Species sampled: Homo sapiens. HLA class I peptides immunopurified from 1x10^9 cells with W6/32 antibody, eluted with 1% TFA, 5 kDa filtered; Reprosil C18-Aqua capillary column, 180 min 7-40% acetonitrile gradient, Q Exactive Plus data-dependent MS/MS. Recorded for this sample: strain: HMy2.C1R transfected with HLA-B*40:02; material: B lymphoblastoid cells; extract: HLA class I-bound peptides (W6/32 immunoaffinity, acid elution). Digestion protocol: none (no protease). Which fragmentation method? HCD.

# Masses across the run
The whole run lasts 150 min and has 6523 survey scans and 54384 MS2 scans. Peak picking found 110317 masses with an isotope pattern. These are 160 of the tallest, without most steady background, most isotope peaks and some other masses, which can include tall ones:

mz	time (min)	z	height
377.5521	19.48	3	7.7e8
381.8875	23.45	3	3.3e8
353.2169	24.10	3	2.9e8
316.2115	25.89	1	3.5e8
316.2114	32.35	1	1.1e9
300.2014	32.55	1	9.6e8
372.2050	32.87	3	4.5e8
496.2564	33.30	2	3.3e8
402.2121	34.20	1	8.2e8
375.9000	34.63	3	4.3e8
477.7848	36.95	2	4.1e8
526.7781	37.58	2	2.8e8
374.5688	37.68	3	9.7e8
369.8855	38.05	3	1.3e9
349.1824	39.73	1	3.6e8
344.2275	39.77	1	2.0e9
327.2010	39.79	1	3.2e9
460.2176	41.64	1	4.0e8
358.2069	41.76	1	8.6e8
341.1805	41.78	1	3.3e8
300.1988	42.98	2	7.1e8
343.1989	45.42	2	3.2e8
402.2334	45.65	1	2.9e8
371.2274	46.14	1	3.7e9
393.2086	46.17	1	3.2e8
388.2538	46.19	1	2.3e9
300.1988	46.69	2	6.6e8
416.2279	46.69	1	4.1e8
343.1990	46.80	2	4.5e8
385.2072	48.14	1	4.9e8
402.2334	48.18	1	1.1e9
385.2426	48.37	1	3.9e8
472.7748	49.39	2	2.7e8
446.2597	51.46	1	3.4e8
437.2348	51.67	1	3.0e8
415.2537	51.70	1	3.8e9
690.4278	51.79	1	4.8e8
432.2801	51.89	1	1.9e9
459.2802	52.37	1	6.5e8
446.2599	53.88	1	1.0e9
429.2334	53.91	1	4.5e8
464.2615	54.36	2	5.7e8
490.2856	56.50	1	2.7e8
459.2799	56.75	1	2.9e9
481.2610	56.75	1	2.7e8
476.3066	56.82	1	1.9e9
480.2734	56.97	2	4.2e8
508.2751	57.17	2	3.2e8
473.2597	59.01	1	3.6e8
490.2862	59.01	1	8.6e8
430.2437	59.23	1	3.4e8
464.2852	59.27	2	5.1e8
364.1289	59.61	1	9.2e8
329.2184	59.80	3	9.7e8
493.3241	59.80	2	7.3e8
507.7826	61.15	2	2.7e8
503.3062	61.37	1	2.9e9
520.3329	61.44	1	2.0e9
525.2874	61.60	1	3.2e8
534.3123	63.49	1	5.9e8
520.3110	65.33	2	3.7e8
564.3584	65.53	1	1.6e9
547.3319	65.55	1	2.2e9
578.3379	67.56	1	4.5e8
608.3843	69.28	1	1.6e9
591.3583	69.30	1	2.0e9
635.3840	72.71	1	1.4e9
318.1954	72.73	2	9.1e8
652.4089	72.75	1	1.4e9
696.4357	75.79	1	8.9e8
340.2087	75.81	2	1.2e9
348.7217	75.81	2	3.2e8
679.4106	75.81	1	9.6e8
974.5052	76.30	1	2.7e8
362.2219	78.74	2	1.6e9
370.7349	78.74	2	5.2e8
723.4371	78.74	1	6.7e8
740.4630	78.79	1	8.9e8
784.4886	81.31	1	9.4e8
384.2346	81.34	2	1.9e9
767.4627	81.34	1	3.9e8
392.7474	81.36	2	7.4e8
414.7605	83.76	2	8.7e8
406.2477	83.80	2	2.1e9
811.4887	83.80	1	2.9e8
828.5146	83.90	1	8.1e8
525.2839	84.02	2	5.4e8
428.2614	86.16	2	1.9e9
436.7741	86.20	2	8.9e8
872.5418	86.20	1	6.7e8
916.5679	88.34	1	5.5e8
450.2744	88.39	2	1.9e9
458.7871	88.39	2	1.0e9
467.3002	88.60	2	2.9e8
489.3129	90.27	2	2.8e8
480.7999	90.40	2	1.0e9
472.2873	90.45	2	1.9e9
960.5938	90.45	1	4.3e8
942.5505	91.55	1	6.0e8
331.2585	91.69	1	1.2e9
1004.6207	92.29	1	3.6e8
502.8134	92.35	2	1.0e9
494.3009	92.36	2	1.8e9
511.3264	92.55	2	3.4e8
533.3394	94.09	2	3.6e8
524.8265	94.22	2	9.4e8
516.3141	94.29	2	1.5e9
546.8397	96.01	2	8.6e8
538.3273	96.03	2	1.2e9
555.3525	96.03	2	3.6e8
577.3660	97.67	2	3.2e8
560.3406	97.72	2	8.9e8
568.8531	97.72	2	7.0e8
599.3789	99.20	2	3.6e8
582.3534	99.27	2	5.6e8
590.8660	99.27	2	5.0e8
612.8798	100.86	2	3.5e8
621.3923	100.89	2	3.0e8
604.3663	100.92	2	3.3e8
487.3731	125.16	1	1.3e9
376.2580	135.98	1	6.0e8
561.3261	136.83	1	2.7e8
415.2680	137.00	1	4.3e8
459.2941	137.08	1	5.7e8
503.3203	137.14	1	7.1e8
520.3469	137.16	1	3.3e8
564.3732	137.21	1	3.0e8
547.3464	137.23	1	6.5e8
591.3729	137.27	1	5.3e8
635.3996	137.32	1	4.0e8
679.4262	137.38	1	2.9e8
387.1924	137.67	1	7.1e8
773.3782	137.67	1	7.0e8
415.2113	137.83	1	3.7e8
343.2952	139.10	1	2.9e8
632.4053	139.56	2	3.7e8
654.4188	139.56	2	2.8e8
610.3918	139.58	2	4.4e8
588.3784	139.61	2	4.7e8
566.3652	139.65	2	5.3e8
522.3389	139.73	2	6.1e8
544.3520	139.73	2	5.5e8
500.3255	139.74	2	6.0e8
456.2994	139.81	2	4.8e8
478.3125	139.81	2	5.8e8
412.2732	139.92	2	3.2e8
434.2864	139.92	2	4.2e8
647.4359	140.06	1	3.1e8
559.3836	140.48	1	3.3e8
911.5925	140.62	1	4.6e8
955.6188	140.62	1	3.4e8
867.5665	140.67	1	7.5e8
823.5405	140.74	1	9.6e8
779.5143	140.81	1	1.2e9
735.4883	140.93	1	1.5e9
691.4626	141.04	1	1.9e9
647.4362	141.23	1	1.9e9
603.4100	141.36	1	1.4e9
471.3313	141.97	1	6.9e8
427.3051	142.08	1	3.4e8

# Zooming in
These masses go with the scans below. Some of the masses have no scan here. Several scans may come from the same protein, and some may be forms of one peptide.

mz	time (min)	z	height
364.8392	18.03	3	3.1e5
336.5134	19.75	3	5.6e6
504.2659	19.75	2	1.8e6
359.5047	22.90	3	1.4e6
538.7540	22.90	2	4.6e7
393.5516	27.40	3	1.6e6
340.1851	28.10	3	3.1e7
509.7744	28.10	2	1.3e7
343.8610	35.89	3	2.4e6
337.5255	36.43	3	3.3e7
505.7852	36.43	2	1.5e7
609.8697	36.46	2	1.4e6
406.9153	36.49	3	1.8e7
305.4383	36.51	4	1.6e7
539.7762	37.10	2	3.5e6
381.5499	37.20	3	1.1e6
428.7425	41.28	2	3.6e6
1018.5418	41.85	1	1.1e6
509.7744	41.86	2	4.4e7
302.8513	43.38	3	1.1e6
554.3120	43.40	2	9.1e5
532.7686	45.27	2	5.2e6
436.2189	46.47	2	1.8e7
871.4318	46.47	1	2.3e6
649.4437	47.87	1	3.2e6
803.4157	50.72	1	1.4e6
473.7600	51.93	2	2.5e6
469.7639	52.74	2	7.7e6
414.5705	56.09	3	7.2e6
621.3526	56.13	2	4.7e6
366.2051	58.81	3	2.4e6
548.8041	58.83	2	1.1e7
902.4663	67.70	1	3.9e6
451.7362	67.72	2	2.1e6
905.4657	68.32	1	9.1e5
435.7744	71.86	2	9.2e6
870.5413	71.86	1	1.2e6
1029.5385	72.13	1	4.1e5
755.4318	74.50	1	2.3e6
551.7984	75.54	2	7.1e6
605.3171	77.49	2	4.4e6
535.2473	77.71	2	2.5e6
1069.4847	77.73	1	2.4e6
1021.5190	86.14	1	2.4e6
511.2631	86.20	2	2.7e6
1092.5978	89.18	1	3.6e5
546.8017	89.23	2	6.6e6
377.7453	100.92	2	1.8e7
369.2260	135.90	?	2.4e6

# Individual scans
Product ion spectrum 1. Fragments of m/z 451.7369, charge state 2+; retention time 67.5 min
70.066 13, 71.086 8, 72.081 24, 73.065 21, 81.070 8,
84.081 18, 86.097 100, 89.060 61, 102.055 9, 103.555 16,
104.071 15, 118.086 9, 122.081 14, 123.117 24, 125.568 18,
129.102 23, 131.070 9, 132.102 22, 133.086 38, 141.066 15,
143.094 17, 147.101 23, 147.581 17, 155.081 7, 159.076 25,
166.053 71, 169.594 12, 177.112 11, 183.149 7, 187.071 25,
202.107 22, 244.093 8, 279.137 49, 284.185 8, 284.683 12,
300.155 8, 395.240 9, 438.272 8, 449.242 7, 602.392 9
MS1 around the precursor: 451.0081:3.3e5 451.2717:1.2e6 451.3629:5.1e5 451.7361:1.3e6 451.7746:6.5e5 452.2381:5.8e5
Suggested sequence: GEGPIAVIM[Oxidation]
Probability: 0.99
From: Probable ATP-dependent RNA helicase DDX46 (DDX46, Q7L014)
Fragment assignments: y1+ 166.05; y2+ 279.14; y4+ 449.24; b2+ 187.07; b3+ 244.09; a2+ 159.08; imm(P) 70.07; imm(V) 72.08; imm(L/I) 86.10; imm(E) 102.06

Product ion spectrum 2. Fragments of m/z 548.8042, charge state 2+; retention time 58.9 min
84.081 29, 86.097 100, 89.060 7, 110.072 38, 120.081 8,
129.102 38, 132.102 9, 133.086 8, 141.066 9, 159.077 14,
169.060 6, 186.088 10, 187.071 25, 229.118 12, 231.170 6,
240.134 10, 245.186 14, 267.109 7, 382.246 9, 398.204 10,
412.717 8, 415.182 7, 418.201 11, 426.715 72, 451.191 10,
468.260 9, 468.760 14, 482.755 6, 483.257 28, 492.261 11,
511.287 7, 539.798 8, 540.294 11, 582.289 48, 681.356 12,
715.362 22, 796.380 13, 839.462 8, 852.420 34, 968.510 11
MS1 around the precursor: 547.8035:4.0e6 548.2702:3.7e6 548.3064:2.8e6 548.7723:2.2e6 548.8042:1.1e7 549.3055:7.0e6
Suggested sequence: KENTIEHLL
Probability: 0.99
From: Serine/threonine-protein phosphatase 2A 65 kDa regulatory subunit A beta isoform (PPP2R1B, P30154)
Fragment assignments: y1+ 132.10; y2+ 245.19; y3+ 382.25; y4+ 511.29; y7+ 839.46; y8+ 968.51; b6+ 715.36; b7+ 852.42; b7++ 426.72; b8++ 483.26; b2-H2O+ 240.13; b7-NH3++ 418.20; precursor-H2O++ 539.80; precursor-NH3++ 540.29; int. EH 267.11; imm(K-NH3) 84.08; imm(L/I) 86.10; imm(H) 110.07

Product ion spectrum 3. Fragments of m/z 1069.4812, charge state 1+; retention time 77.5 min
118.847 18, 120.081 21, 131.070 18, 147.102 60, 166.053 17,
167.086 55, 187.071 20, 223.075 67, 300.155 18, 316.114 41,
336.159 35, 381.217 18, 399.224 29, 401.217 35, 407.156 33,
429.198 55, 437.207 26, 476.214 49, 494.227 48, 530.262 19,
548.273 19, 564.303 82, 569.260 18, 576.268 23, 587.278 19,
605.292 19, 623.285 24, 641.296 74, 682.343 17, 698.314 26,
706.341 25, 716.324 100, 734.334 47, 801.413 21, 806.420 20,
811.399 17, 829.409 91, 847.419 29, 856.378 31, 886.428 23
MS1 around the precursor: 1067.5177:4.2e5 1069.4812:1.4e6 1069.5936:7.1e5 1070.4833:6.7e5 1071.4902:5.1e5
Suggested sequence: GEEIFGTIGM[Oxidation]
Probability: 0.90
From: Protein arginine N-methyltransferase 1 (PRMT1, Q99873)
Fragment assignments: y1+ 166.05; y2+ 223.08; y3+ 336.16; y4+ 437.21; y5+ 494.23; y6+ 641.30; b2+ 187.07; b3+ 316.11; b4+ 429.20; b5+ 576.27; b7+ 734.33; b8+ 847.42; y5-H2O+ 476.21; y6-H2O+ 623.29; b7-H2O+ 716.32; b8-H2O+ 829.41; b9-H2O+ 886.43; a5+ 548.27; a7+ 706.34; imm(F) 120.08

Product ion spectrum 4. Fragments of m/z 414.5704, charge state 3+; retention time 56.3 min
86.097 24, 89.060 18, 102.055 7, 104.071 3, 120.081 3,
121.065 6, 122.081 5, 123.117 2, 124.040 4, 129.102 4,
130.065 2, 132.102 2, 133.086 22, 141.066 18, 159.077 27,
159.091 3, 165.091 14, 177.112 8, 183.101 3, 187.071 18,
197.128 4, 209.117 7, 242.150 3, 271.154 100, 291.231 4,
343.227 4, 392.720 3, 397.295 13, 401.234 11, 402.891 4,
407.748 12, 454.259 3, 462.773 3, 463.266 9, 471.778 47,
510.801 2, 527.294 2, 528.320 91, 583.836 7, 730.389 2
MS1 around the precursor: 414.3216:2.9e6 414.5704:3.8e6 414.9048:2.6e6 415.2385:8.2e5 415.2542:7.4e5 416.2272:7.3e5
Suggested sequence: GELQERIQRL
Probability: 0.99
From: Breast cancer metastasis-suppressor 1 (BRMS1, Q9HCU9)
Fragment assignments: y1+ 132.10; y5++ 343.23; y6++ 407.75; y7++ 471.78; y8++ 528.32; b2+ 187.07; y7-H2O++ 462.77; y7-NH3++ 463.27; y9-H2O++ 583.84; a2+ 159.08; int. LQ 242.15; int. LQER 527.29; imm(L/I) 86.10; imm(E) 102.06

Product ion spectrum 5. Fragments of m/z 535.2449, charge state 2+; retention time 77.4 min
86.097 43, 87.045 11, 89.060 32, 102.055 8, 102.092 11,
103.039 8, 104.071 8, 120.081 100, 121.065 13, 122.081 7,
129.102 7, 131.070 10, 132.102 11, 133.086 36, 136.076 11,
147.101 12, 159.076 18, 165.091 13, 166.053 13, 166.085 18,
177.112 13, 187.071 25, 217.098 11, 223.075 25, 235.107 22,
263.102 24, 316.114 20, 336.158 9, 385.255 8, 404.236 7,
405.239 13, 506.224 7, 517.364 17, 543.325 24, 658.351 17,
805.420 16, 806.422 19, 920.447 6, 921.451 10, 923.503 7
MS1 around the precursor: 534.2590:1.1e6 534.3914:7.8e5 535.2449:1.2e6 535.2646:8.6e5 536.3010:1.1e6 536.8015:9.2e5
The same neutral mass as scan 3, in a different charge state and at about the same time. Shared peaks include scan 3's b2+, b3+, y1+, y2+ and y3+.
Suggested sequence: GEEIFGTIGM[Oxidation]
Probability: 0.99
From: Protein arginine N-methyltransferase 1 (PRMT1, Q99873)
Fragment assignments: y1+ 166.05; y2+ 223.08; y3+ 336.16; b2+ 187.07; b3+ 316.11; a2+ 159.08; imm(L/I) 86.10; imm(E) 102.06; imm(F) 120.08
Likely interfering peptide: FDFDGTPRL [z=2] - y1+ 132.10; b2+ 263.10; y3+ 385.26; y5+ 543.33; y6+ 658.35; y7+ 805.42; y8+ 920.45

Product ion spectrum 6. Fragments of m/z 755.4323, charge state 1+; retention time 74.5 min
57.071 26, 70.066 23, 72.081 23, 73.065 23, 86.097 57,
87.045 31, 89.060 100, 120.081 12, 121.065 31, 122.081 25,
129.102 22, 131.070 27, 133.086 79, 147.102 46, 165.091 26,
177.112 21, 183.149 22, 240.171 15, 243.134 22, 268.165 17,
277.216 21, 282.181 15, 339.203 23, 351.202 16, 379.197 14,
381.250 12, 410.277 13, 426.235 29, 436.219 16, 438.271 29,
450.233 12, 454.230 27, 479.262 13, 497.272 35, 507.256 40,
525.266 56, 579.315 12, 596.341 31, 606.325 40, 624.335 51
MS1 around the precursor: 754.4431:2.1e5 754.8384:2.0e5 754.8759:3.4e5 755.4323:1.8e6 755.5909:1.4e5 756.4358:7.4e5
Suggested sequence: GEGPIAVI
Probability: 0.55
Runners-up: GLGEPAVL (prob. 0.30); GEPGIAVL (prob. 0.10)
The fragments do not clearly separate these candidates.
From: Probable ATP-dependent RNA helicase DDX46 (DDX46, Q7L014), if the peptide is right
Fragment assignments (best match): b5+ 454.23; b6+ 525.27; b7+ 624.34; b5-H2O+ 436.22; b6-H2O+ 507.26; b7-H2O+ 606.33; a5+ 426.24; a6+ 497.27; a7+ 596.34; int. GPI 268.17; int. PIA 282.18; int. GPIA 339.20; int. PIAV 381.25; imm(P) 70.07; imm(V) 72.08; imm(L/I) 86.10

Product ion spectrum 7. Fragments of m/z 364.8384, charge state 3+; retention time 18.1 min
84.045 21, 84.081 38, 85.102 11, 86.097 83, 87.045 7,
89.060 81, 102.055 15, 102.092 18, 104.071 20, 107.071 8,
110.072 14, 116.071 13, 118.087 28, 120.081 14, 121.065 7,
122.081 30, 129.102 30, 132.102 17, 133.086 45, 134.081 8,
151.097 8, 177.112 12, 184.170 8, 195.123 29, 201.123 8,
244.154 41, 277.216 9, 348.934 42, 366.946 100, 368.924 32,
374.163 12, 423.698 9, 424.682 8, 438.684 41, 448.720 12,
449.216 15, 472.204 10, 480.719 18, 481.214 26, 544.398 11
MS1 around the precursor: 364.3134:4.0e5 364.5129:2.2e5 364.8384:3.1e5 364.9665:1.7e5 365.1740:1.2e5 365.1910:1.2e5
Suggested sequence: TEHNHQEVV
Probability: 0.90
From: GA-binding protein subunit beta-1 (GABPB1, Q06547)
Fragment assignments: y1+ 118.09; b6++ 374.16; b7++ 438.68; imm(E-H2O) 84.05; imm(E) 102.06; imm(H) 110.07

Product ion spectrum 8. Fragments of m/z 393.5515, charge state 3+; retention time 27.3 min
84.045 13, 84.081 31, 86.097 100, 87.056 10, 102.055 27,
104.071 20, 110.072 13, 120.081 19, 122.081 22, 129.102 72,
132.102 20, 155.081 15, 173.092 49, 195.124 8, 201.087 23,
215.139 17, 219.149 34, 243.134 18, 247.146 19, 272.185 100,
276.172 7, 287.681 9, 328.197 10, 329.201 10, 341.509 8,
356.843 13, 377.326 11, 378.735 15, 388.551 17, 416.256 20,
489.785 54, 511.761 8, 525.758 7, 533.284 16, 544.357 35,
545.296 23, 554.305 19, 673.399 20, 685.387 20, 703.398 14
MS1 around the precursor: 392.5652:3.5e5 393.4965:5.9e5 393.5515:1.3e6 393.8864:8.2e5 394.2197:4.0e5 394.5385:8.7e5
Suggested sequence: AEFKEGKKEL
Probability: 0.99
From: Cullin-4B (CUL4B, Q13620)
Fragment assignments: y1+ 132.10; y3++ 195.12; y5++ 287.68; y6+ 703.40; y8++ 489.79; y9++ 554.31; b2+ 201.09; y2-H2O+ 243.13; y6-H2O+ 685.39; y9-H2O++ 545.30; a2+ 173.09; int. FK 276.17; imm(E-H2O) 84.05; imm(K-NH3) 84.08; imm(L/I) 86.10; imm(E) 102.06; imm(F) 120.08

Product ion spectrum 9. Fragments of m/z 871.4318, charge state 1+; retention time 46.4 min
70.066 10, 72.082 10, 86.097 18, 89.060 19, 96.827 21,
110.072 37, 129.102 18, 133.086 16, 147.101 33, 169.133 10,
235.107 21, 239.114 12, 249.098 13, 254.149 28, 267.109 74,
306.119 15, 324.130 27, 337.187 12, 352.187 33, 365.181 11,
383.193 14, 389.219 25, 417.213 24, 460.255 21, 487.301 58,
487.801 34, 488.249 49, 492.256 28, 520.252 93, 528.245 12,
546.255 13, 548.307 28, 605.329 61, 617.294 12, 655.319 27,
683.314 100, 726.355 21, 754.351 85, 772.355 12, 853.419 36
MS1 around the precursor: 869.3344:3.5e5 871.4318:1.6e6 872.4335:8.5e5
Suggested sequence: HEGPVYAV
Probability: 0.99
From: Elongator complex protein 2 (ELP2, Q6IA86)
Fragment assignments: y3+ 352.19; y5+ 548.31; y6+ 605.33; b2+ 267.11; b3+ 324.13; b5+ 520.25; b6+ 683.31; b7+ 754.35; a2+ 239.11; a5+ 492.26; a6+ 655.32; a7+ 726.36; precursor-H2O+ 853.42; int. YA 235.11; int. GPV 254.15; int. EGPV 383.19; int. GPVY 417.21; imm(P) 70.07; imm(V) 72.08; imm(H) 110.07

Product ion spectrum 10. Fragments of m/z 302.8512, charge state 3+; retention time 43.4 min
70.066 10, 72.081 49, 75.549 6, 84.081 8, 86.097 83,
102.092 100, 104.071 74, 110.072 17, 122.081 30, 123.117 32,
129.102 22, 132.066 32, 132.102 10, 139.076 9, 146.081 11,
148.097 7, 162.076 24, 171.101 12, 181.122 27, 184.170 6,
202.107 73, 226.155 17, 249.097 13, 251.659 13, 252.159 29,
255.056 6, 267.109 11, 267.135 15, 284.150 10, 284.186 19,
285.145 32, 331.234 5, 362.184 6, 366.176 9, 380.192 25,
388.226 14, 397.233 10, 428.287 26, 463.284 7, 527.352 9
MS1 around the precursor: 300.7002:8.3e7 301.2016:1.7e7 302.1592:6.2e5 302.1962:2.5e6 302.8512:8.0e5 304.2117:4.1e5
Suggested sequence: LEHVPKAL
Probability: 0.99
From: SUN domain-containing protein 2 (SUN2, Q9UH99)
Fragment assignments: y1+ 132.10; y3+ 331.23; y4+ 428.29; y5+ 527.35; y7++ 397.23; b3+ 380.19; b7++ 388.23; b3-H2O+ 362.18; int. EHV 366.18; imm(P) 70.07; imm(V) 72.08; imm(K-NH3) 84.08; imm(L/I) 86.10; imm(H) 110.07

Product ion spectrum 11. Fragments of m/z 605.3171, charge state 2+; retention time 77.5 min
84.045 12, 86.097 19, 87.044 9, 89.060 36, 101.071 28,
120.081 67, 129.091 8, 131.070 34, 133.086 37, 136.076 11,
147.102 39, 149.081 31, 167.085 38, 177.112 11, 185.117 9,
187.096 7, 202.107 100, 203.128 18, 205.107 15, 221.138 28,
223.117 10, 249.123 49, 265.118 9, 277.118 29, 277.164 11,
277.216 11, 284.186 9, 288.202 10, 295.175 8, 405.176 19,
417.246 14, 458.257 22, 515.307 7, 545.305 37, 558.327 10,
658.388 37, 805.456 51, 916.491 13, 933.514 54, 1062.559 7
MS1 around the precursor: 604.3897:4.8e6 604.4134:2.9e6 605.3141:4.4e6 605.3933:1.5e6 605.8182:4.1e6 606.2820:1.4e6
Suggested sequence: FEQFLQERI
Probability: 0.99
From: Large ribosomal subunit protein eL22 (RPL22, P35268)
Fragment assignments: y2+ 288.20; y3+ 417.25; y4+ 545.31; y5+ 658.39; y6+ 805.46; y7+ 933.51; y8+ 1062.56; b2+ 277.12; b3+ 405.18; y7-NH3+ 916.49; y7-H2O++ 458.26; a2+ 249.12; imm(E-H2O) 84.05; imm(L/I) 86.10; imm(Q) 101.07; imm(F) 120.08

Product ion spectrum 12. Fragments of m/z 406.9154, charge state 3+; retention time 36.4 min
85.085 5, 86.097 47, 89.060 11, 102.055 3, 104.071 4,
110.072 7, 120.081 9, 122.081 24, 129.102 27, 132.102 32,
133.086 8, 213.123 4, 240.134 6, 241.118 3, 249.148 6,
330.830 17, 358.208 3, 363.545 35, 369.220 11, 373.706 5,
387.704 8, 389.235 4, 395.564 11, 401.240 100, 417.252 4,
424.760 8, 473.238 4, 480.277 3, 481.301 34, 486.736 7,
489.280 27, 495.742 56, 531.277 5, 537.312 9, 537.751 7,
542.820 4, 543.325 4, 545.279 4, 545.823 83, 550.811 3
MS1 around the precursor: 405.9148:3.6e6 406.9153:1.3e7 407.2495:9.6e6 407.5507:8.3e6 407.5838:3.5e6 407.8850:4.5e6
Suggested sequence: KEKLFRERL
Probability: 0.99
From: Breast cancer metastasis-suppressor 1 (BRMS1, Q9HCU9)
Fragment assignments: y1+ 132.10; y3+ 417.25; y7++ 481.30; y8++ 545.82; y8-NH3++ 537.31; b2-H2O+ 240.13; b2-NH3+ 241.12; b3-NH3+ 369.22; precursor-NH3+++ 401.24; imm(L/I) 86.10; imm(E) 102.06; imm(F) 120.08

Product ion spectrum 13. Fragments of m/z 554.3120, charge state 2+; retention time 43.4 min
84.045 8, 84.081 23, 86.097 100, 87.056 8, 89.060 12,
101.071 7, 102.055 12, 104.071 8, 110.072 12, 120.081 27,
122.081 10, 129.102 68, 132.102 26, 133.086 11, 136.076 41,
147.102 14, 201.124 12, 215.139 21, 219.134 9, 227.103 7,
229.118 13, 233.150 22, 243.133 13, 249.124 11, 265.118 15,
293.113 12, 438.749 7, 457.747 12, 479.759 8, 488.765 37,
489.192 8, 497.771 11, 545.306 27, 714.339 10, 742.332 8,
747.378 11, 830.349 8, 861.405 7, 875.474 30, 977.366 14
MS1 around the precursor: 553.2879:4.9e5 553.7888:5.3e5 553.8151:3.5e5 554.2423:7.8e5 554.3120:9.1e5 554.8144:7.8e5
Suggested sequence: VENRFTKTL
Probability: 0.98
From: Probable ATP-dependent RNA helicase DDX60-like (DDX60L, Q5H9U9)
Fragment assignments: y1+ 132.10; y2+ 233.15; b2+ 229.12; b6+ 747.38; b7+ 875.47; b8++ 488.77; y2-H2O+ 215.14; b8-H2O++ 479.76; a2+ 201.12; precursor-H2O++ 545.31; int. FT 249.12; imm(E-H2O) 84.05; imm(K-NH3) 84.08; imm(L/I) 86.10; imm(N) 87.06; imm(E) 102.06; imm(F) 120.08

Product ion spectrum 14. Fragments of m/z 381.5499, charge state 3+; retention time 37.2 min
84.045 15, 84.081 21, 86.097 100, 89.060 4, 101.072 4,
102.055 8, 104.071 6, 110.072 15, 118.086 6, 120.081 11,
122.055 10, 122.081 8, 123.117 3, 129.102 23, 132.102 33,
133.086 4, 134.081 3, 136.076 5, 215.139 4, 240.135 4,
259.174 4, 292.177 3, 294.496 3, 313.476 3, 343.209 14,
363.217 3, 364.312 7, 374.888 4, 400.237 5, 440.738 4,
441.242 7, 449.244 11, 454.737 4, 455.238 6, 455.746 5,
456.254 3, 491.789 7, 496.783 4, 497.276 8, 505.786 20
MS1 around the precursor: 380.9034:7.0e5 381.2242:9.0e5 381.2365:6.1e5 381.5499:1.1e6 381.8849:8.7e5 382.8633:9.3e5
Suggested sequence: KEKELPGQTL
Probability: 0.90
From: Protein scribble homolog (SCRIB, Q14160)
Fragment assignments: y1+ 132.10; b6++ 363.22; b8++ 455.75; y2-H2O+ 215.14; b2-H2O+ 240.14; b4-H2O+ 497.28; imm(E-H2O) 84.05; imm(K-NH3) 84.08; imm(L/I) 86.10; imm(Q) 101.07; imm(E) 102.06

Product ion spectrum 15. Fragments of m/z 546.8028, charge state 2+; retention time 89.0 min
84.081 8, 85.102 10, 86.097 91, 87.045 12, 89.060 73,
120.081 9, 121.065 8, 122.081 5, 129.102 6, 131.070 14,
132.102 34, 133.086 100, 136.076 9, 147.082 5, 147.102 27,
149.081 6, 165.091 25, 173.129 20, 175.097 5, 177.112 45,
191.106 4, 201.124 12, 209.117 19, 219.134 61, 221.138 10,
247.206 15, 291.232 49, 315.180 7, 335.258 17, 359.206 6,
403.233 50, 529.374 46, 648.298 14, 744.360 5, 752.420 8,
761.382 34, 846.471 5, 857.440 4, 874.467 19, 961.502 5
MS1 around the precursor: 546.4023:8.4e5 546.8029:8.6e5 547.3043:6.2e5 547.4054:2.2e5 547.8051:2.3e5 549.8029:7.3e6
Suggested sequence: KDFEQLISI
Probability: 0.85
Runners-up: M[Oxidation]ITSAAGIISL (prob. 0.10)
The fragments do not clearly separate these candidates.
From: Putative RRN3-like protein RRN3P2 (RRN3P2, A6NIE6) (or a close relative)
Fragment assignments (best match): y1+ 132.10; y2+ 219.13; b5+ 648.30; b6+ 761.38; b7+ 874.47; b8+ 961.50; y2-H2O+ 201.12; b6-NH3+ 744.36; b7-NH3+ 857.44; a7+ 846.47; imm(K-NH3) 84.08; imm(L/I) 86.10; imm(F) 120.08

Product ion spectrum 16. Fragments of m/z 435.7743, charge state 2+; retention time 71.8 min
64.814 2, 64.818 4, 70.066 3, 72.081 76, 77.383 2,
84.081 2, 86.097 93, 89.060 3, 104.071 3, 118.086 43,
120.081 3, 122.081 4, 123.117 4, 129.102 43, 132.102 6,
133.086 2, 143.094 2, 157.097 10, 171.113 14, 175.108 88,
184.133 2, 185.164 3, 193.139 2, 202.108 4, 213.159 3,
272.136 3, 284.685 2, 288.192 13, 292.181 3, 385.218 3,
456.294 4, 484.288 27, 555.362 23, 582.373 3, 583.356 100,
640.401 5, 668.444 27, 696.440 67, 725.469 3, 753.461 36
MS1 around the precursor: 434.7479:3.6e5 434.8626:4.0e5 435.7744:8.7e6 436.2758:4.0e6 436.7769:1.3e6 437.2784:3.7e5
Suggested sequence: RDIVVLGV
Probability: 0.99
From: Proteasome subunit alpha type-7 (PSMA7, O14818)
Fragment assignments: y1+ 118.09; y2+ 175.11; y3+ 288.19; b2+ 272.14; b3+ 385.22; b4+ 484.29; b5+ 583.36; b5++ 292.18; b6+ 696.44; b7+ 753.46; y2-H2O+ 157.10; a4+ 456.29; a5+ 555.36; a6+ 668.44; a7+ 725.47; int. LG 171.11; int. IV-CO 185.16; int. IV 213.16; imm(V) 72.08; imm(L/I) 86.10

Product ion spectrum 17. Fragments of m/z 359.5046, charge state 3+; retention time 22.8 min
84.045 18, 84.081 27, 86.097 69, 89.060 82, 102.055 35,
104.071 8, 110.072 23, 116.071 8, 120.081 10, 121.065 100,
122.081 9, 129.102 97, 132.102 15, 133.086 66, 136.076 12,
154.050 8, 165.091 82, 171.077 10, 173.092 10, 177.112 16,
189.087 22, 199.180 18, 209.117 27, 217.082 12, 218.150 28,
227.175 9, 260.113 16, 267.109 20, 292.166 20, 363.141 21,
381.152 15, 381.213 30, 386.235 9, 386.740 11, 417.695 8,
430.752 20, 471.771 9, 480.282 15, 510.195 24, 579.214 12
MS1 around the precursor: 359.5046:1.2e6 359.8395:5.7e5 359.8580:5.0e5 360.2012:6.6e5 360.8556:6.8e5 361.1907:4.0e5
Suggested sequence: HENESVYKA
Probability: 0.99
From: Importin subunit alpha-1 (KPNA2, P52292)
Fragment assignments: y2+ 218.15; y3+ 381.21; y4+ 480.28; b2+ 267.11; b3+ 381.15; b4+ 510.20; b3-H2O+ 363.14; b5-H2O+ 579.21; imm(E-H2O) 84.05; imm(K-NH3) 84.08; imm(E) 102.06; imm(H) 110.07; imm(Y) 136.08

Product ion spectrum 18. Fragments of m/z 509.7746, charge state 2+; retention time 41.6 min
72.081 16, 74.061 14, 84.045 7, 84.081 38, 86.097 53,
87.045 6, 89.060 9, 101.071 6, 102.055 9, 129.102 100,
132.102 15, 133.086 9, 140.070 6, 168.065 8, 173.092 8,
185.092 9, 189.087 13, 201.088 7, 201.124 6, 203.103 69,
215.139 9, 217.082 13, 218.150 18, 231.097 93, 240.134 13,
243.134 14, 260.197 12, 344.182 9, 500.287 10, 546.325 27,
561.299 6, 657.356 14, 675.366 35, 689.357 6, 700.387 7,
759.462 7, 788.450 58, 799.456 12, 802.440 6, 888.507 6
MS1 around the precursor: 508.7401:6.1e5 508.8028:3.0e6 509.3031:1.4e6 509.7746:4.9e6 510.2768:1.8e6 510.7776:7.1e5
Suggested sequence: TEIEGTQKL
Probability: 0.99
From: Protein-tyrosine kinase 2-beta (PTK2B, Q14289)
Fragment assignments: y1+ 132.10; y2+ 260.20; y5+ 546.33; y6+ 675.37; y7+ 788.45; b2+ 231.10; b3+ 344.18; y6-H2O+ 657.36; a1+ 74.06; a2+ 203.10; int. EI-CO 215.14; int. EI 243.13; imm(E-H2O) 84.05; imm(K-NH3) 84.08; imm(L/I) 86.10; imm(Q) 101.07; imm(E) 102.06
Likely interfering peptide: KEIESIVKA [z=2] - y2+ 218.15; b6+ 700.39; y7+ 759.46; b7+ 799.46; y8+ 888.51

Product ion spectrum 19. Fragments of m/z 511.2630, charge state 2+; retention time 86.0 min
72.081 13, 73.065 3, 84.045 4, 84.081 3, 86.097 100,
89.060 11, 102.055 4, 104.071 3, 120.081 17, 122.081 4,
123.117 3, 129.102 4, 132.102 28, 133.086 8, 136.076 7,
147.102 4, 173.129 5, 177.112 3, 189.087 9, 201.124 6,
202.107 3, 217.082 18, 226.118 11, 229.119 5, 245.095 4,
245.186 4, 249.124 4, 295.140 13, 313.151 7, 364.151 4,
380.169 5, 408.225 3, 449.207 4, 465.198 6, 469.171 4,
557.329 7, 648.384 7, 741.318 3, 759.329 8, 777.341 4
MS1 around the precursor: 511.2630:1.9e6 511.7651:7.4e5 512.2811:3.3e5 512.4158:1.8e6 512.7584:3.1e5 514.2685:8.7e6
Suggested sequence: SEFTPQSIL
Probability: 0.99
From: Protein ELYS (AHCTF1, Q8WYP5)
Fragment assignments: y1+ 132.10; y2+ 245.19; y5+ 557.33; b2+ 217.08; b3+ 364.15; b4+ 465.20; b7+ 777.34; b7-H2O+ 759.33; a2+ 189.09; int. SI-CO 173.13; int. SI 201.12; int. PQ 226.12; int. FT 249.12; int. PQS-H2O 295.14; int. PQS 313.15; imm(E-H2O) 84.05; imm(L/I) 86.10; imm(E) 102.06; imm(F) 120.08

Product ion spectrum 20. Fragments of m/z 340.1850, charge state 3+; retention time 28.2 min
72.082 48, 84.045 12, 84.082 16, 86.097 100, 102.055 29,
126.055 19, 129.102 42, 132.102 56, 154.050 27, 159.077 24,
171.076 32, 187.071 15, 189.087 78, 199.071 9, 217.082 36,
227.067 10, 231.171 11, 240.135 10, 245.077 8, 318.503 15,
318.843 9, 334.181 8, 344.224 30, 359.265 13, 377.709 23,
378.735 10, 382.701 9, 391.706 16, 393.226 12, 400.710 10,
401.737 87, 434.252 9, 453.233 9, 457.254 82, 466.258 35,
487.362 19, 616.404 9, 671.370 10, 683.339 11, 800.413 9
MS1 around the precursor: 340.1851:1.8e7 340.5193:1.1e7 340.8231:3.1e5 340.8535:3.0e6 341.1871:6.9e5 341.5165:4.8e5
Suggested sequence: SEDAEKKVL
Probability: 0.99
From: Y-box-binding protein 3 (YBX3, P16989)
Fragment assignments: y1+ 132.10; y2+ 231.17; y3+ 359.27; y4+ 487.36; y5+ 616.40; y6++ 344.22; y7++ 401.74; y8++ 466.26; b2+ 217.08; y7-NH3++ 393.23; y8-H2O++ 457.25; b2-H2O+ 199.07; a2+ 189.09; precursor-H2O+++ 334.18; int. DA-CO 159.08; int. DA 187.07; int. ED-H2O 227.07; int. ED 245.08; imm(V) 72.08; imm(E-H2O) 84.05; imm(K-NH3) 84.08; imm(L/I) 86.10; imm(E) 102.06

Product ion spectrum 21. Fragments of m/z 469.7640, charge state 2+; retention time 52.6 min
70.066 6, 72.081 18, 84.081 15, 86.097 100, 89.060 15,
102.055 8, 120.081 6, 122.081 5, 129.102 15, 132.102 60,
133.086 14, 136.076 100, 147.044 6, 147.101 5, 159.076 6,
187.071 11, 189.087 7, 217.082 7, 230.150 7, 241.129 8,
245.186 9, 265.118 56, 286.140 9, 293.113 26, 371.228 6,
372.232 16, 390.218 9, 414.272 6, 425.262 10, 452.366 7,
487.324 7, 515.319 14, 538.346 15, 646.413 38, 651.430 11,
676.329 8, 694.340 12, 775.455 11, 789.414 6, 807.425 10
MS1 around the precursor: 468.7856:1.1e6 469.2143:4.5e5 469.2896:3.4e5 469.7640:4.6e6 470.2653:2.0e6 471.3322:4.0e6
Suggested sequence: YETKTALL
Probability: 0.99
From: SUN domain-containing protein 2 (SUN2, Q9UH99)
Fragment assignments: y1+ 132.10; y2+ 245.19; y6+ 646.41; y7+ 775.46; b2+ 293.11; b6+ 694.34; b7+ 807.43; b6-H2O+ 676.33; b7-H2O+ 789.41; a2+ 265.12; int. TK 230.15; int. KTAL 414.27; imm(K-NH3) 84.08; imm(L/I) 86.10; imm(E) 102.06; imm(Y) 136.08

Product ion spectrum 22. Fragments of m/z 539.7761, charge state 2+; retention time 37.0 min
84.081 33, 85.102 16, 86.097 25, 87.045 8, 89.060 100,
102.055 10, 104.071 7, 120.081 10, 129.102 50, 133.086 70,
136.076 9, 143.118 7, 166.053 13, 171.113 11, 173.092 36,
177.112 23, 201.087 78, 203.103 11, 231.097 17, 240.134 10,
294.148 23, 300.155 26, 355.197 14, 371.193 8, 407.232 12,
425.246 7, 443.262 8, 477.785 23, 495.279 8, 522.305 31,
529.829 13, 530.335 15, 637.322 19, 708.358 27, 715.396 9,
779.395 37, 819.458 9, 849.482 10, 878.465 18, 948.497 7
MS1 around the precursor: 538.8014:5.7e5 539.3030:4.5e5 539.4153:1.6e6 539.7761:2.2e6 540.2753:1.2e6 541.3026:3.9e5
Suggested sequence: AEVAATEIKM[Oxidation]
Probability: 0.99
From: Heterogeneous nuclear ribonucleoprotein M (HNRNPM, P52272)
Fragment assignments: y1+ 166.05; y2+ 294.15; y3+ 407.23; y5+ 637.32; y6+ 708.36; y7+ 779.40; y8+ 878.47; b2+ 201.09; b3+ 300.16; b4+ 371.19; y7-CH4SO+ 715.40; a2+ 173.09; imm(K-NH3) 84.08; imm(L/I) 86.10; imm(E) 102.06

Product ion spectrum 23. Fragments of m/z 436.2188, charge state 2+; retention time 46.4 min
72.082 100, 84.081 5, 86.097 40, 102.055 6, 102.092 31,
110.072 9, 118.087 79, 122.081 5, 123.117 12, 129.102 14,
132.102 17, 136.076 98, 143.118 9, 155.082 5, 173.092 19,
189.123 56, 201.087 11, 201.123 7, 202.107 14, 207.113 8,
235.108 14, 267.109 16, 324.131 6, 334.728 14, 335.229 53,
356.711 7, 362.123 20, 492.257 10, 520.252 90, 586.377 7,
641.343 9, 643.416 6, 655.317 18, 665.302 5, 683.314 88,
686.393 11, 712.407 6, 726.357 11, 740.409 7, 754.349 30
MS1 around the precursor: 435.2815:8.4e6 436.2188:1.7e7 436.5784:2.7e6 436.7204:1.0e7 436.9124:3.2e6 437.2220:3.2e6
Same neutral mass as scan 9, in a different charge state and at about the same time. The peaks in common include that scan's b2+, b3+, b5+, b6+ and b7+.
Suggested sequence: HEGPVYAV
Probability: 0.99
From: Elongator complex protein 2 (ELP2, Q6IA86)
Fragment assignments: y1+ 118.09; y2+ 189.12; b2+ 267.11; b3+ 324.13; b5+ 520.25; b6+ 683.31; b7+ 754.35; b6-H2O+ 665.30; a5+ 492.26; a6+ 655.32; a7+ 726.36; int. GP 155.08; int. YA-CO 207.11; int. YA 235.11; imm(V) 72.08; imm(E) 102.06; imm(H) 110.07; imm(Y) 136.08

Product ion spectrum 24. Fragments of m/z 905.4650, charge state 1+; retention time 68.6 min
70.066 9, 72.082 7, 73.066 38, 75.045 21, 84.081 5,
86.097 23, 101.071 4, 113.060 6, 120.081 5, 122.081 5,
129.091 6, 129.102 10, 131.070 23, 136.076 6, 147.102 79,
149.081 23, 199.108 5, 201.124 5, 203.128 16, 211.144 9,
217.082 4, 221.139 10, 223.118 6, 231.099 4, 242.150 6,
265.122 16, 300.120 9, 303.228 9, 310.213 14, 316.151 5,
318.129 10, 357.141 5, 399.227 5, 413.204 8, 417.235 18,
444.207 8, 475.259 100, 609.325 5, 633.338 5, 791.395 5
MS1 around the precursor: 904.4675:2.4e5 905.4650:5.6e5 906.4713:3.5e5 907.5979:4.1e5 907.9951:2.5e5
Suggested sequence: SETIPLVM[Oxidation]
Probability: 0.99
From: Major histocompatibility complex class I-related protein 1 (MR1, Q95460)
Fragment assignments: y2+ 265.12; y4+ 475.26; b2+ 217.08; b3+ 318.13; y2-CH4SO+ 201.12; b4-H2O+ 413.20; int. PLV 310.21; imm(P) 70.07; imm(V) 72.08; imm(L/I) 86.10

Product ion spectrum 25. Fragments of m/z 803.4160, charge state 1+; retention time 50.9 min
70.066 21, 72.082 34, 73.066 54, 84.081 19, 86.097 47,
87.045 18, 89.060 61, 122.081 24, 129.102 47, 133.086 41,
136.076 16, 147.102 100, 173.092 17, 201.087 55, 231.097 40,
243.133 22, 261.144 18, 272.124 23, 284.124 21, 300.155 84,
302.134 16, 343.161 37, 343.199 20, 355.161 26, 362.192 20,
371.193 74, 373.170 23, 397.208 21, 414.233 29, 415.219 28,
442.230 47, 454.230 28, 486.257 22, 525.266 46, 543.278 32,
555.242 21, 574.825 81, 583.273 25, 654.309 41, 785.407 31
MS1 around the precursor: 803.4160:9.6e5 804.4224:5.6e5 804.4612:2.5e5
Relative to scan 22, this peptide measures about 275.13 Da lighter. Recurring here: scan 22's b2+, b3+ and b4+. Shifted by that mass: that scan's y5+ to 362.19 (y3+ here).
Suggested sequence: AEVAATEI
Probability: 0.98
From: Heterogeneous nuclear ribonucleoprotein M (HNRNPM, P52272)
Fragment assignments: y2+ 261.14; y3+ 362.19; b2+ 201.09; b3+ 300.16; b4+ 371.19; b5+ 442.23; b6+ 543.28; y2-H2O+ 243.13; y4-H2O+ 415.22; y5-H2O+ 486.26; b6-H2O+ 525.27; b7-H2O+ 654.31; a2+ 173.09; a4+ 343.20; a5+ 414.23; precursor-H2O+ 785.41; int. TE 231.10; int. ATE-H2O 284.12; int. ATE 302.13; int. AATE 373.17; imm(V) 72.08; imm(L/I) 86.10

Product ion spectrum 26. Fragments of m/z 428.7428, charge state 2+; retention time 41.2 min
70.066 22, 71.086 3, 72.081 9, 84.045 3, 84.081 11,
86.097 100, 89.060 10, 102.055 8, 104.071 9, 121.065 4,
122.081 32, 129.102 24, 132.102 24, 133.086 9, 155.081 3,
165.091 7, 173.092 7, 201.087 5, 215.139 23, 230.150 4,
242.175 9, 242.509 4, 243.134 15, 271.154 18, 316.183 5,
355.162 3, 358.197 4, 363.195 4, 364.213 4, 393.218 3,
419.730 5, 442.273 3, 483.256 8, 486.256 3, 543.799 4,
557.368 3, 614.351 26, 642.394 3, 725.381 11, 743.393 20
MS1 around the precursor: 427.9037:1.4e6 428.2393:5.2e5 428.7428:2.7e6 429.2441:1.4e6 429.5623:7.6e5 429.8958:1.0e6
Suggested sequence: LEKAGPEL
Probability: 0.99
From: Protein mono-ADP-ribosyltransferase PARP14 (PARP14, Q460N5)
Fragment assignments: y1+ 132.10; y3+ 358.20; y5+ 486.26; y6+ 614.35; y7+ 743.39; b2+ 243.13; b7+ 725.38; b7++ 363.20; a2+ 215.14; int. GP 155.08; int. AGPE 355.16; imm(P) 70.07; imm(E-H2O) 84.05; imm(K-NH3) 84.08; imm(L/I) 86.10; imm(E) 102.06

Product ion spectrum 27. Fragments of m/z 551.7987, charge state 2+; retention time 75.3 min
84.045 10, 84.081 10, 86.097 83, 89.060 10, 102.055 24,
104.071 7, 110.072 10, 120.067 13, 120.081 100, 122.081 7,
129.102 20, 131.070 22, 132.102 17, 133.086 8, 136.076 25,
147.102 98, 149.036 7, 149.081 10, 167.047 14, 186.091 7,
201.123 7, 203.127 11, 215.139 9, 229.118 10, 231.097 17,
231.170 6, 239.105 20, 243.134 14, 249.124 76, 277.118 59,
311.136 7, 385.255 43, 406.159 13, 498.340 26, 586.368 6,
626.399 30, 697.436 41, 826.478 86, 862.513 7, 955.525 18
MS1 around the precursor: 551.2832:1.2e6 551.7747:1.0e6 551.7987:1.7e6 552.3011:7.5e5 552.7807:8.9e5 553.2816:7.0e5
Suggested sequence: FEEAQLPRL
Probability: 0.99
From: Coiled-coil domain-containing protein 124 (CCDC124, Q96CT7)
Fragment assignments: y1+ 132.10; y3+ 385.26; y4+ 498.34; y5+ 626.40; y6+ 697.44; y7+ 826.48; y8+ 955.53; b2+ 277.12; b3+ 406.16; a2+ 249.12; imm(E-H2O) 84.05; imm(L/I) 86.10; imm(E) 102.06; imm(F) 120.08

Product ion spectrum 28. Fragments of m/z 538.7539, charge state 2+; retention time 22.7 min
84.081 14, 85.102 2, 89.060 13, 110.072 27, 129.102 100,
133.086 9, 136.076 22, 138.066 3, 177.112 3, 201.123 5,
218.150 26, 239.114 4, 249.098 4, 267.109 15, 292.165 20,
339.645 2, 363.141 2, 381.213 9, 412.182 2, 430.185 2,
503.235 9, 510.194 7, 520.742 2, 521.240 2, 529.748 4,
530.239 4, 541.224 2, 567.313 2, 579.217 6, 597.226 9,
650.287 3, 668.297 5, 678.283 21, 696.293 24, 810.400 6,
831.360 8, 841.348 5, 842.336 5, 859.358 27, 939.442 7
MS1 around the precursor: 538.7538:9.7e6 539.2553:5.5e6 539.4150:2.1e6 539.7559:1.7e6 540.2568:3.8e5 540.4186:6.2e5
The same neutral mass as scan 17, in a different charge state and at about the same time. Recurring here: scan 17's b2+, b4+, y2+ and y3+.
Suggested sequence: HENESVYKA
Probability: 0.99
From: Importin subunit alpha-1 (KPNA2, P52292)
Fragment assignments: y2+ 218.15; y3+ 381.21; y5+ 567.31; y7+ 810.40; y8+ 939.44; b2+ 267.11; b4+ 510.19; b5+ 597.23; b6+ 696.29; b7+ 859.36; b7++ 430.19; y2-NH3+ 201.12; b2-H2O+ 249.10; b3-H2O+ 363.14; b5-H2O+ 579.22; b6-H2O+ 678.28; b6-H2O++ 339.65; b7-H2O+ 841.35; b7-NH3+ 842.34; a2+ 239.11; a6+ 668.30; a7+ 831.36; precursor-H2O++ 529.75; precursor-NH3++ 530.24; int. YK 292.17; imm(K-NH3) 84.08; imm(H) 110.07; imm(Y) 136.08

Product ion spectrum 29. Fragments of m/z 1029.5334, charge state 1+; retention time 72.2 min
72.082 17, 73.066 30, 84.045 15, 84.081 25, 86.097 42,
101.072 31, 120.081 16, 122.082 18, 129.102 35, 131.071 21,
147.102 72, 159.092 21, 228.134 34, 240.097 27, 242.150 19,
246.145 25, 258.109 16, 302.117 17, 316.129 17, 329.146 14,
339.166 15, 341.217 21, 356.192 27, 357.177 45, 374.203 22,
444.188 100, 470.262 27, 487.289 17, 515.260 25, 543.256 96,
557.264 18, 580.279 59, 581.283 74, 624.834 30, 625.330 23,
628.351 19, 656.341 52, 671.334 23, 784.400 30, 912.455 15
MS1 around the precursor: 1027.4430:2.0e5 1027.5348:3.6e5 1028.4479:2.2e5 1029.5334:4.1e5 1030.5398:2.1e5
Suggested sequence: WEQVIQQV
Probability: 0.99
From: Zinc finger protein 106 (ZNF106, Q9H2Y7)
Fragment assignments: y2+ 246.15; y3+ 374.20; y4+ 487.29; b2+ 316.13; b3+ 444.19; b4+ 543.26; b5+ 656.34; b6+ 784.40; b7+ 912.46; y2-H2O+ 228.13; y3-H2O+ 356.19; y4-NH3+ 470.26; a4+ 515.26; int. EQV-H2O 339.17; int. QVI 341.22; int. EQV 357.18; imm(V) 72.08; imm(E-H2O) 84.05; imm(L/I) 86.10; imm(Q) 101.07; imm(W) 159.09

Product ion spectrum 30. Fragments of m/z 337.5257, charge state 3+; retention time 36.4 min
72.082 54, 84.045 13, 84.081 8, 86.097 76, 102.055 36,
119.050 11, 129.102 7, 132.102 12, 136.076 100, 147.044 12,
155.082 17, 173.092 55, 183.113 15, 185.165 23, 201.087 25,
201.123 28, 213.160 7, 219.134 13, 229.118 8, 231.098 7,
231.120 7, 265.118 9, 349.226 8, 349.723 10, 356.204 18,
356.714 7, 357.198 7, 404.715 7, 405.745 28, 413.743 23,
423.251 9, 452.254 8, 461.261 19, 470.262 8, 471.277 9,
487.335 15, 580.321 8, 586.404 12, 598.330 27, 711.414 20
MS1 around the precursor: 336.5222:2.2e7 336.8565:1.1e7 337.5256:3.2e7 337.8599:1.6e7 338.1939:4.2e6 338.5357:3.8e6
Suggested sequence: AEVLNKHSL
Probability: 0.99
From: Heterogeneous nuclear ribonucleoprotein M (HNRNPM, P52272)
Fragment assignments: y1+ 132.10; y2+ 219.13; y5+ 598.33; y6+ 711.41; y7++ 405.75; y8++ 470.26; b2+ 201.09; y2-H2O+ 201.12; y5-H2O+ 580.32; y8-H2O++ 461.26; a2+ 173.09; int. VL-CO 185.17; int. VL 213.16; int. EV 229.12; imm(V) 72.08; imm(E-H2O) 84.05; imm(K-NH3) 84.08; imm(L/I) 86.10; imm(E) 102.06

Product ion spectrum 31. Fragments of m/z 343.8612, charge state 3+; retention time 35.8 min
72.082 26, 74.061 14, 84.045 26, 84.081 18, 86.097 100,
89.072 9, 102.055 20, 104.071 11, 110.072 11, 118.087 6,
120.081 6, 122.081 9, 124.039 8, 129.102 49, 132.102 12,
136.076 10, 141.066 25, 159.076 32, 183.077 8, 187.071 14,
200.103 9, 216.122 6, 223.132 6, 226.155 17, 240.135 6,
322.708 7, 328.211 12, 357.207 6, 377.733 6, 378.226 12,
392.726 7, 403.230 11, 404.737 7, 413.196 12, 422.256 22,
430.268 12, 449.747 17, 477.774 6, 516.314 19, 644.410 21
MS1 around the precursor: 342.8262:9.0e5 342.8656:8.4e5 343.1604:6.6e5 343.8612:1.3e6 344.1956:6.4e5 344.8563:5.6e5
Suggested sequence: GEAQKIDRL
Probability: 0.55
Runners-up: GEAQKVERL (prob. 0.45)
The fragments do not clearly separate these candidates.
From: Brefeldin A-inhibited guanine nucleotide-exchange protein 1 (ARFGEF1, Q9Y6D6) (or a close relative), if the peptide is right
Fragment assignments (best match): y1+ 132.10; y3+ 403.23; y4+ 516.31; y5+ 644.41; y5++ 322.71; y7++ 422.26; b2+ 187.07; y6-H2O++ 377.73; y6-NH3++ 378.23; y8-H2O++ 477.77; a2+ 159.08; int. AQ 200.10; imm(E-H2O) 84.05; imm(K-NH3) 84.08; imm(L/I) 86.10; imm(E) 102.06

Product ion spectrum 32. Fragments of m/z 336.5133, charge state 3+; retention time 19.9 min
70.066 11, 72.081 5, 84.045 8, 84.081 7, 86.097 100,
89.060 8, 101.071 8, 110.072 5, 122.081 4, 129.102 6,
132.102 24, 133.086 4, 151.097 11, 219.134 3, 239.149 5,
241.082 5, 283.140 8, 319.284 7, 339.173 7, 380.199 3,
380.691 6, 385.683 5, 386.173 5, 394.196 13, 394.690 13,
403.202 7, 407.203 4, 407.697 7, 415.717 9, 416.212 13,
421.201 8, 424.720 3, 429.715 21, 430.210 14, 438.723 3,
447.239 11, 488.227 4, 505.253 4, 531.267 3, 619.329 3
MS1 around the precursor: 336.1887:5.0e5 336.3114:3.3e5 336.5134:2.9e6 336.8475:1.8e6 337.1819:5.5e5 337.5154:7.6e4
Suggested sequence: QEKHPGQAL
Probability: 0.90
From: Trimethylguanosine synthase (TGS1, Q96RS0)
Fragment assignments: y1+ 132.10; b6++ 339.17; b7++ 403.20; b8++ 438.72; b2-NH3+ 241.08; b4-H2O+ 505.25; b7-H2O++ 394.20; b7-NH3++ 394.69; b8-H2O++ 429.72; b8-NH3++ 430.21; a1+ 101.07; int. PGQ 283.14; imm(P) 70.07; imm(E-H2O) 84.05; imm(K-NH3) 84.08; imm(L/I) 86.10; imm(H) 110.07

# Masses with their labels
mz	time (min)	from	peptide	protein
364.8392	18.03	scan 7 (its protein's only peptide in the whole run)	TEHNHQEVV	GABPB1 (rests on one peptide)
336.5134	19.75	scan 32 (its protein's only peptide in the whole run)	QEKHPGQAL	TGS1 (rests on one peptide)
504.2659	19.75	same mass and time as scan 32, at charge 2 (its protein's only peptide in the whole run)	QEKHPGQAL	TGS1 (rests on one peptide)
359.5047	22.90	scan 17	HENESVYKA	KPNA2
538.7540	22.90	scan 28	HENESVYKA	KPNA2
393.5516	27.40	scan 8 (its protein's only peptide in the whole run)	AEFKEGKKEL	CUL4B (rests on one peptide)
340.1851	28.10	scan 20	SEDAEKKVL	YBX3
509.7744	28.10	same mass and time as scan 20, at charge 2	SEDAEKKVL	YBX3
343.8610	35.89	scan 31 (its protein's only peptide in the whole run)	GEAQKIDRL (uncertain)	ARFGEF1 (or a close relative), if the peptide is right (rests on one peptide)
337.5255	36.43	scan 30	AEVLNKHSL	HNRNPM
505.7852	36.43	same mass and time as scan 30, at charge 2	AEVLNKHSL	HNRNPM
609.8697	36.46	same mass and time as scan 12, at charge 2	KEKLFRERL	BRMS1
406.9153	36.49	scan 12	KEKLFRERL	BRMS1
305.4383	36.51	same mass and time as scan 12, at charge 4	KEKLFRERL	BRMS1
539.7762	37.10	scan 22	AEVAATEIKM[Oxidation]	HNRNPM
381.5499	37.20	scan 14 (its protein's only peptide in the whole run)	KEKELPGQTL	SCRIB (rests on one peptide)
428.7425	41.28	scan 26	LEKAGPEL	PARP14
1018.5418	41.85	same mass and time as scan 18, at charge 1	TEIEGTQKL	PTK2B
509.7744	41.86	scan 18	TEIEGTQKL	PTK2B
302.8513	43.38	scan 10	LEHVPKAL	SUN2
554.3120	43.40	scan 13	VENRFTKTL	DDX60L
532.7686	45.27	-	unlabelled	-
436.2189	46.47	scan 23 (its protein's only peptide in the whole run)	HEGPVYAV	ELP2 (rests on one peptide)
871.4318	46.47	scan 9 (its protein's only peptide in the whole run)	HEGPVYAV	ELP2 (rests on one peptide)
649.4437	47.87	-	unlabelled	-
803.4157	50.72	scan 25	AEVAATEI	HNRNPM
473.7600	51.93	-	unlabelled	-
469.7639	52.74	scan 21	YETKTALL	SUN2
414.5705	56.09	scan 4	GELQERIQRL	BRMS1
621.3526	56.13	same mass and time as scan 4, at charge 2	GELQERIQRL	BRMS1
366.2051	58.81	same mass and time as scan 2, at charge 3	KENTIEHLL	PPP2R1B
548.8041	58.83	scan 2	KENTIEHLL	PPP2R1B
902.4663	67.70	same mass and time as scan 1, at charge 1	GEGPIAVIM[Oxidation]	DDX46
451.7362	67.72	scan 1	GEGPIAVIM[Oxidation]	DDX46
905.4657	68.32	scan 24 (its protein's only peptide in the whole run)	SETIPLVM[Oxidation]	MR1 (rests on one peptide)
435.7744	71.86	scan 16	RDIVVLGV	PSMA7
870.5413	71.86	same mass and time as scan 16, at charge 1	RDIVVLGV	PSMA7
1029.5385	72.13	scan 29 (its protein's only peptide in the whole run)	WEQVIQQV	ZNF106 (rests on one peptide)
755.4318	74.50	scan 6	GEGPIAVI (uncertain)	DDX46, if the peptide is right
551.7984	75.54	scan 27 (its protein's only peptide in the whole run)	FEEAQLPRL	CCDC124 (rests on one peptide)
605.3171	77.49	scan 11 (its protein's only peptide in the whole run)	FEQFLQERI	RPL22 (rests on one peptide)
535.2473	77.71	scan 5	GEEIFGTIGM[Oxidation]	PRMT1
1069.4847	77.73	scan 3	GEEIFGTIGM[Oxidation]	PRMT1
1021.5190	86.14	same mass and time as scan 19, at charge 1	SEFTPQSIL	AHCTF1
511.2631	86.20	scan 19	SEFTPQSIL	AHCTF1
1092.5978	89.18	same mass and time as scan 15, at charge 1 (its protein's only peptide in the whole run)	KDFEQLISI	RRN3P2 (or a close relative) (rests on one peptide)
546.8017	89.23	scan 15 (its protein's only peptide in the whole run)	KDFEQLISI	RRN3P2 (or a close relative) (rests on one peptide)
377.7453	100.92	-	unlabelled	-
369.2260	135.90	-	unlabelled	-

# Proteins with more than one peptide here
- Scans 4 and 12: 2 peptides of Breast cancer metastasis-suppressor 1 (BRMS1, Q9HCU9). These scans cover residues 75-83 and 158-167 of its 246 residues.
- Scans 10 and 21: 2 peptides of SUN domain-containing protein 2 (SUN2, Q9UH99). These scans cover residues 567-574 and 626-633 of its 717 residues.
- Scans 22, 25 and 30: 3 peptides of Heterogeneous nuclear ribonucleoprotein M (HNRNPM, P52272). These scans cover residues 9-18 and 129-137 of its 730 residues.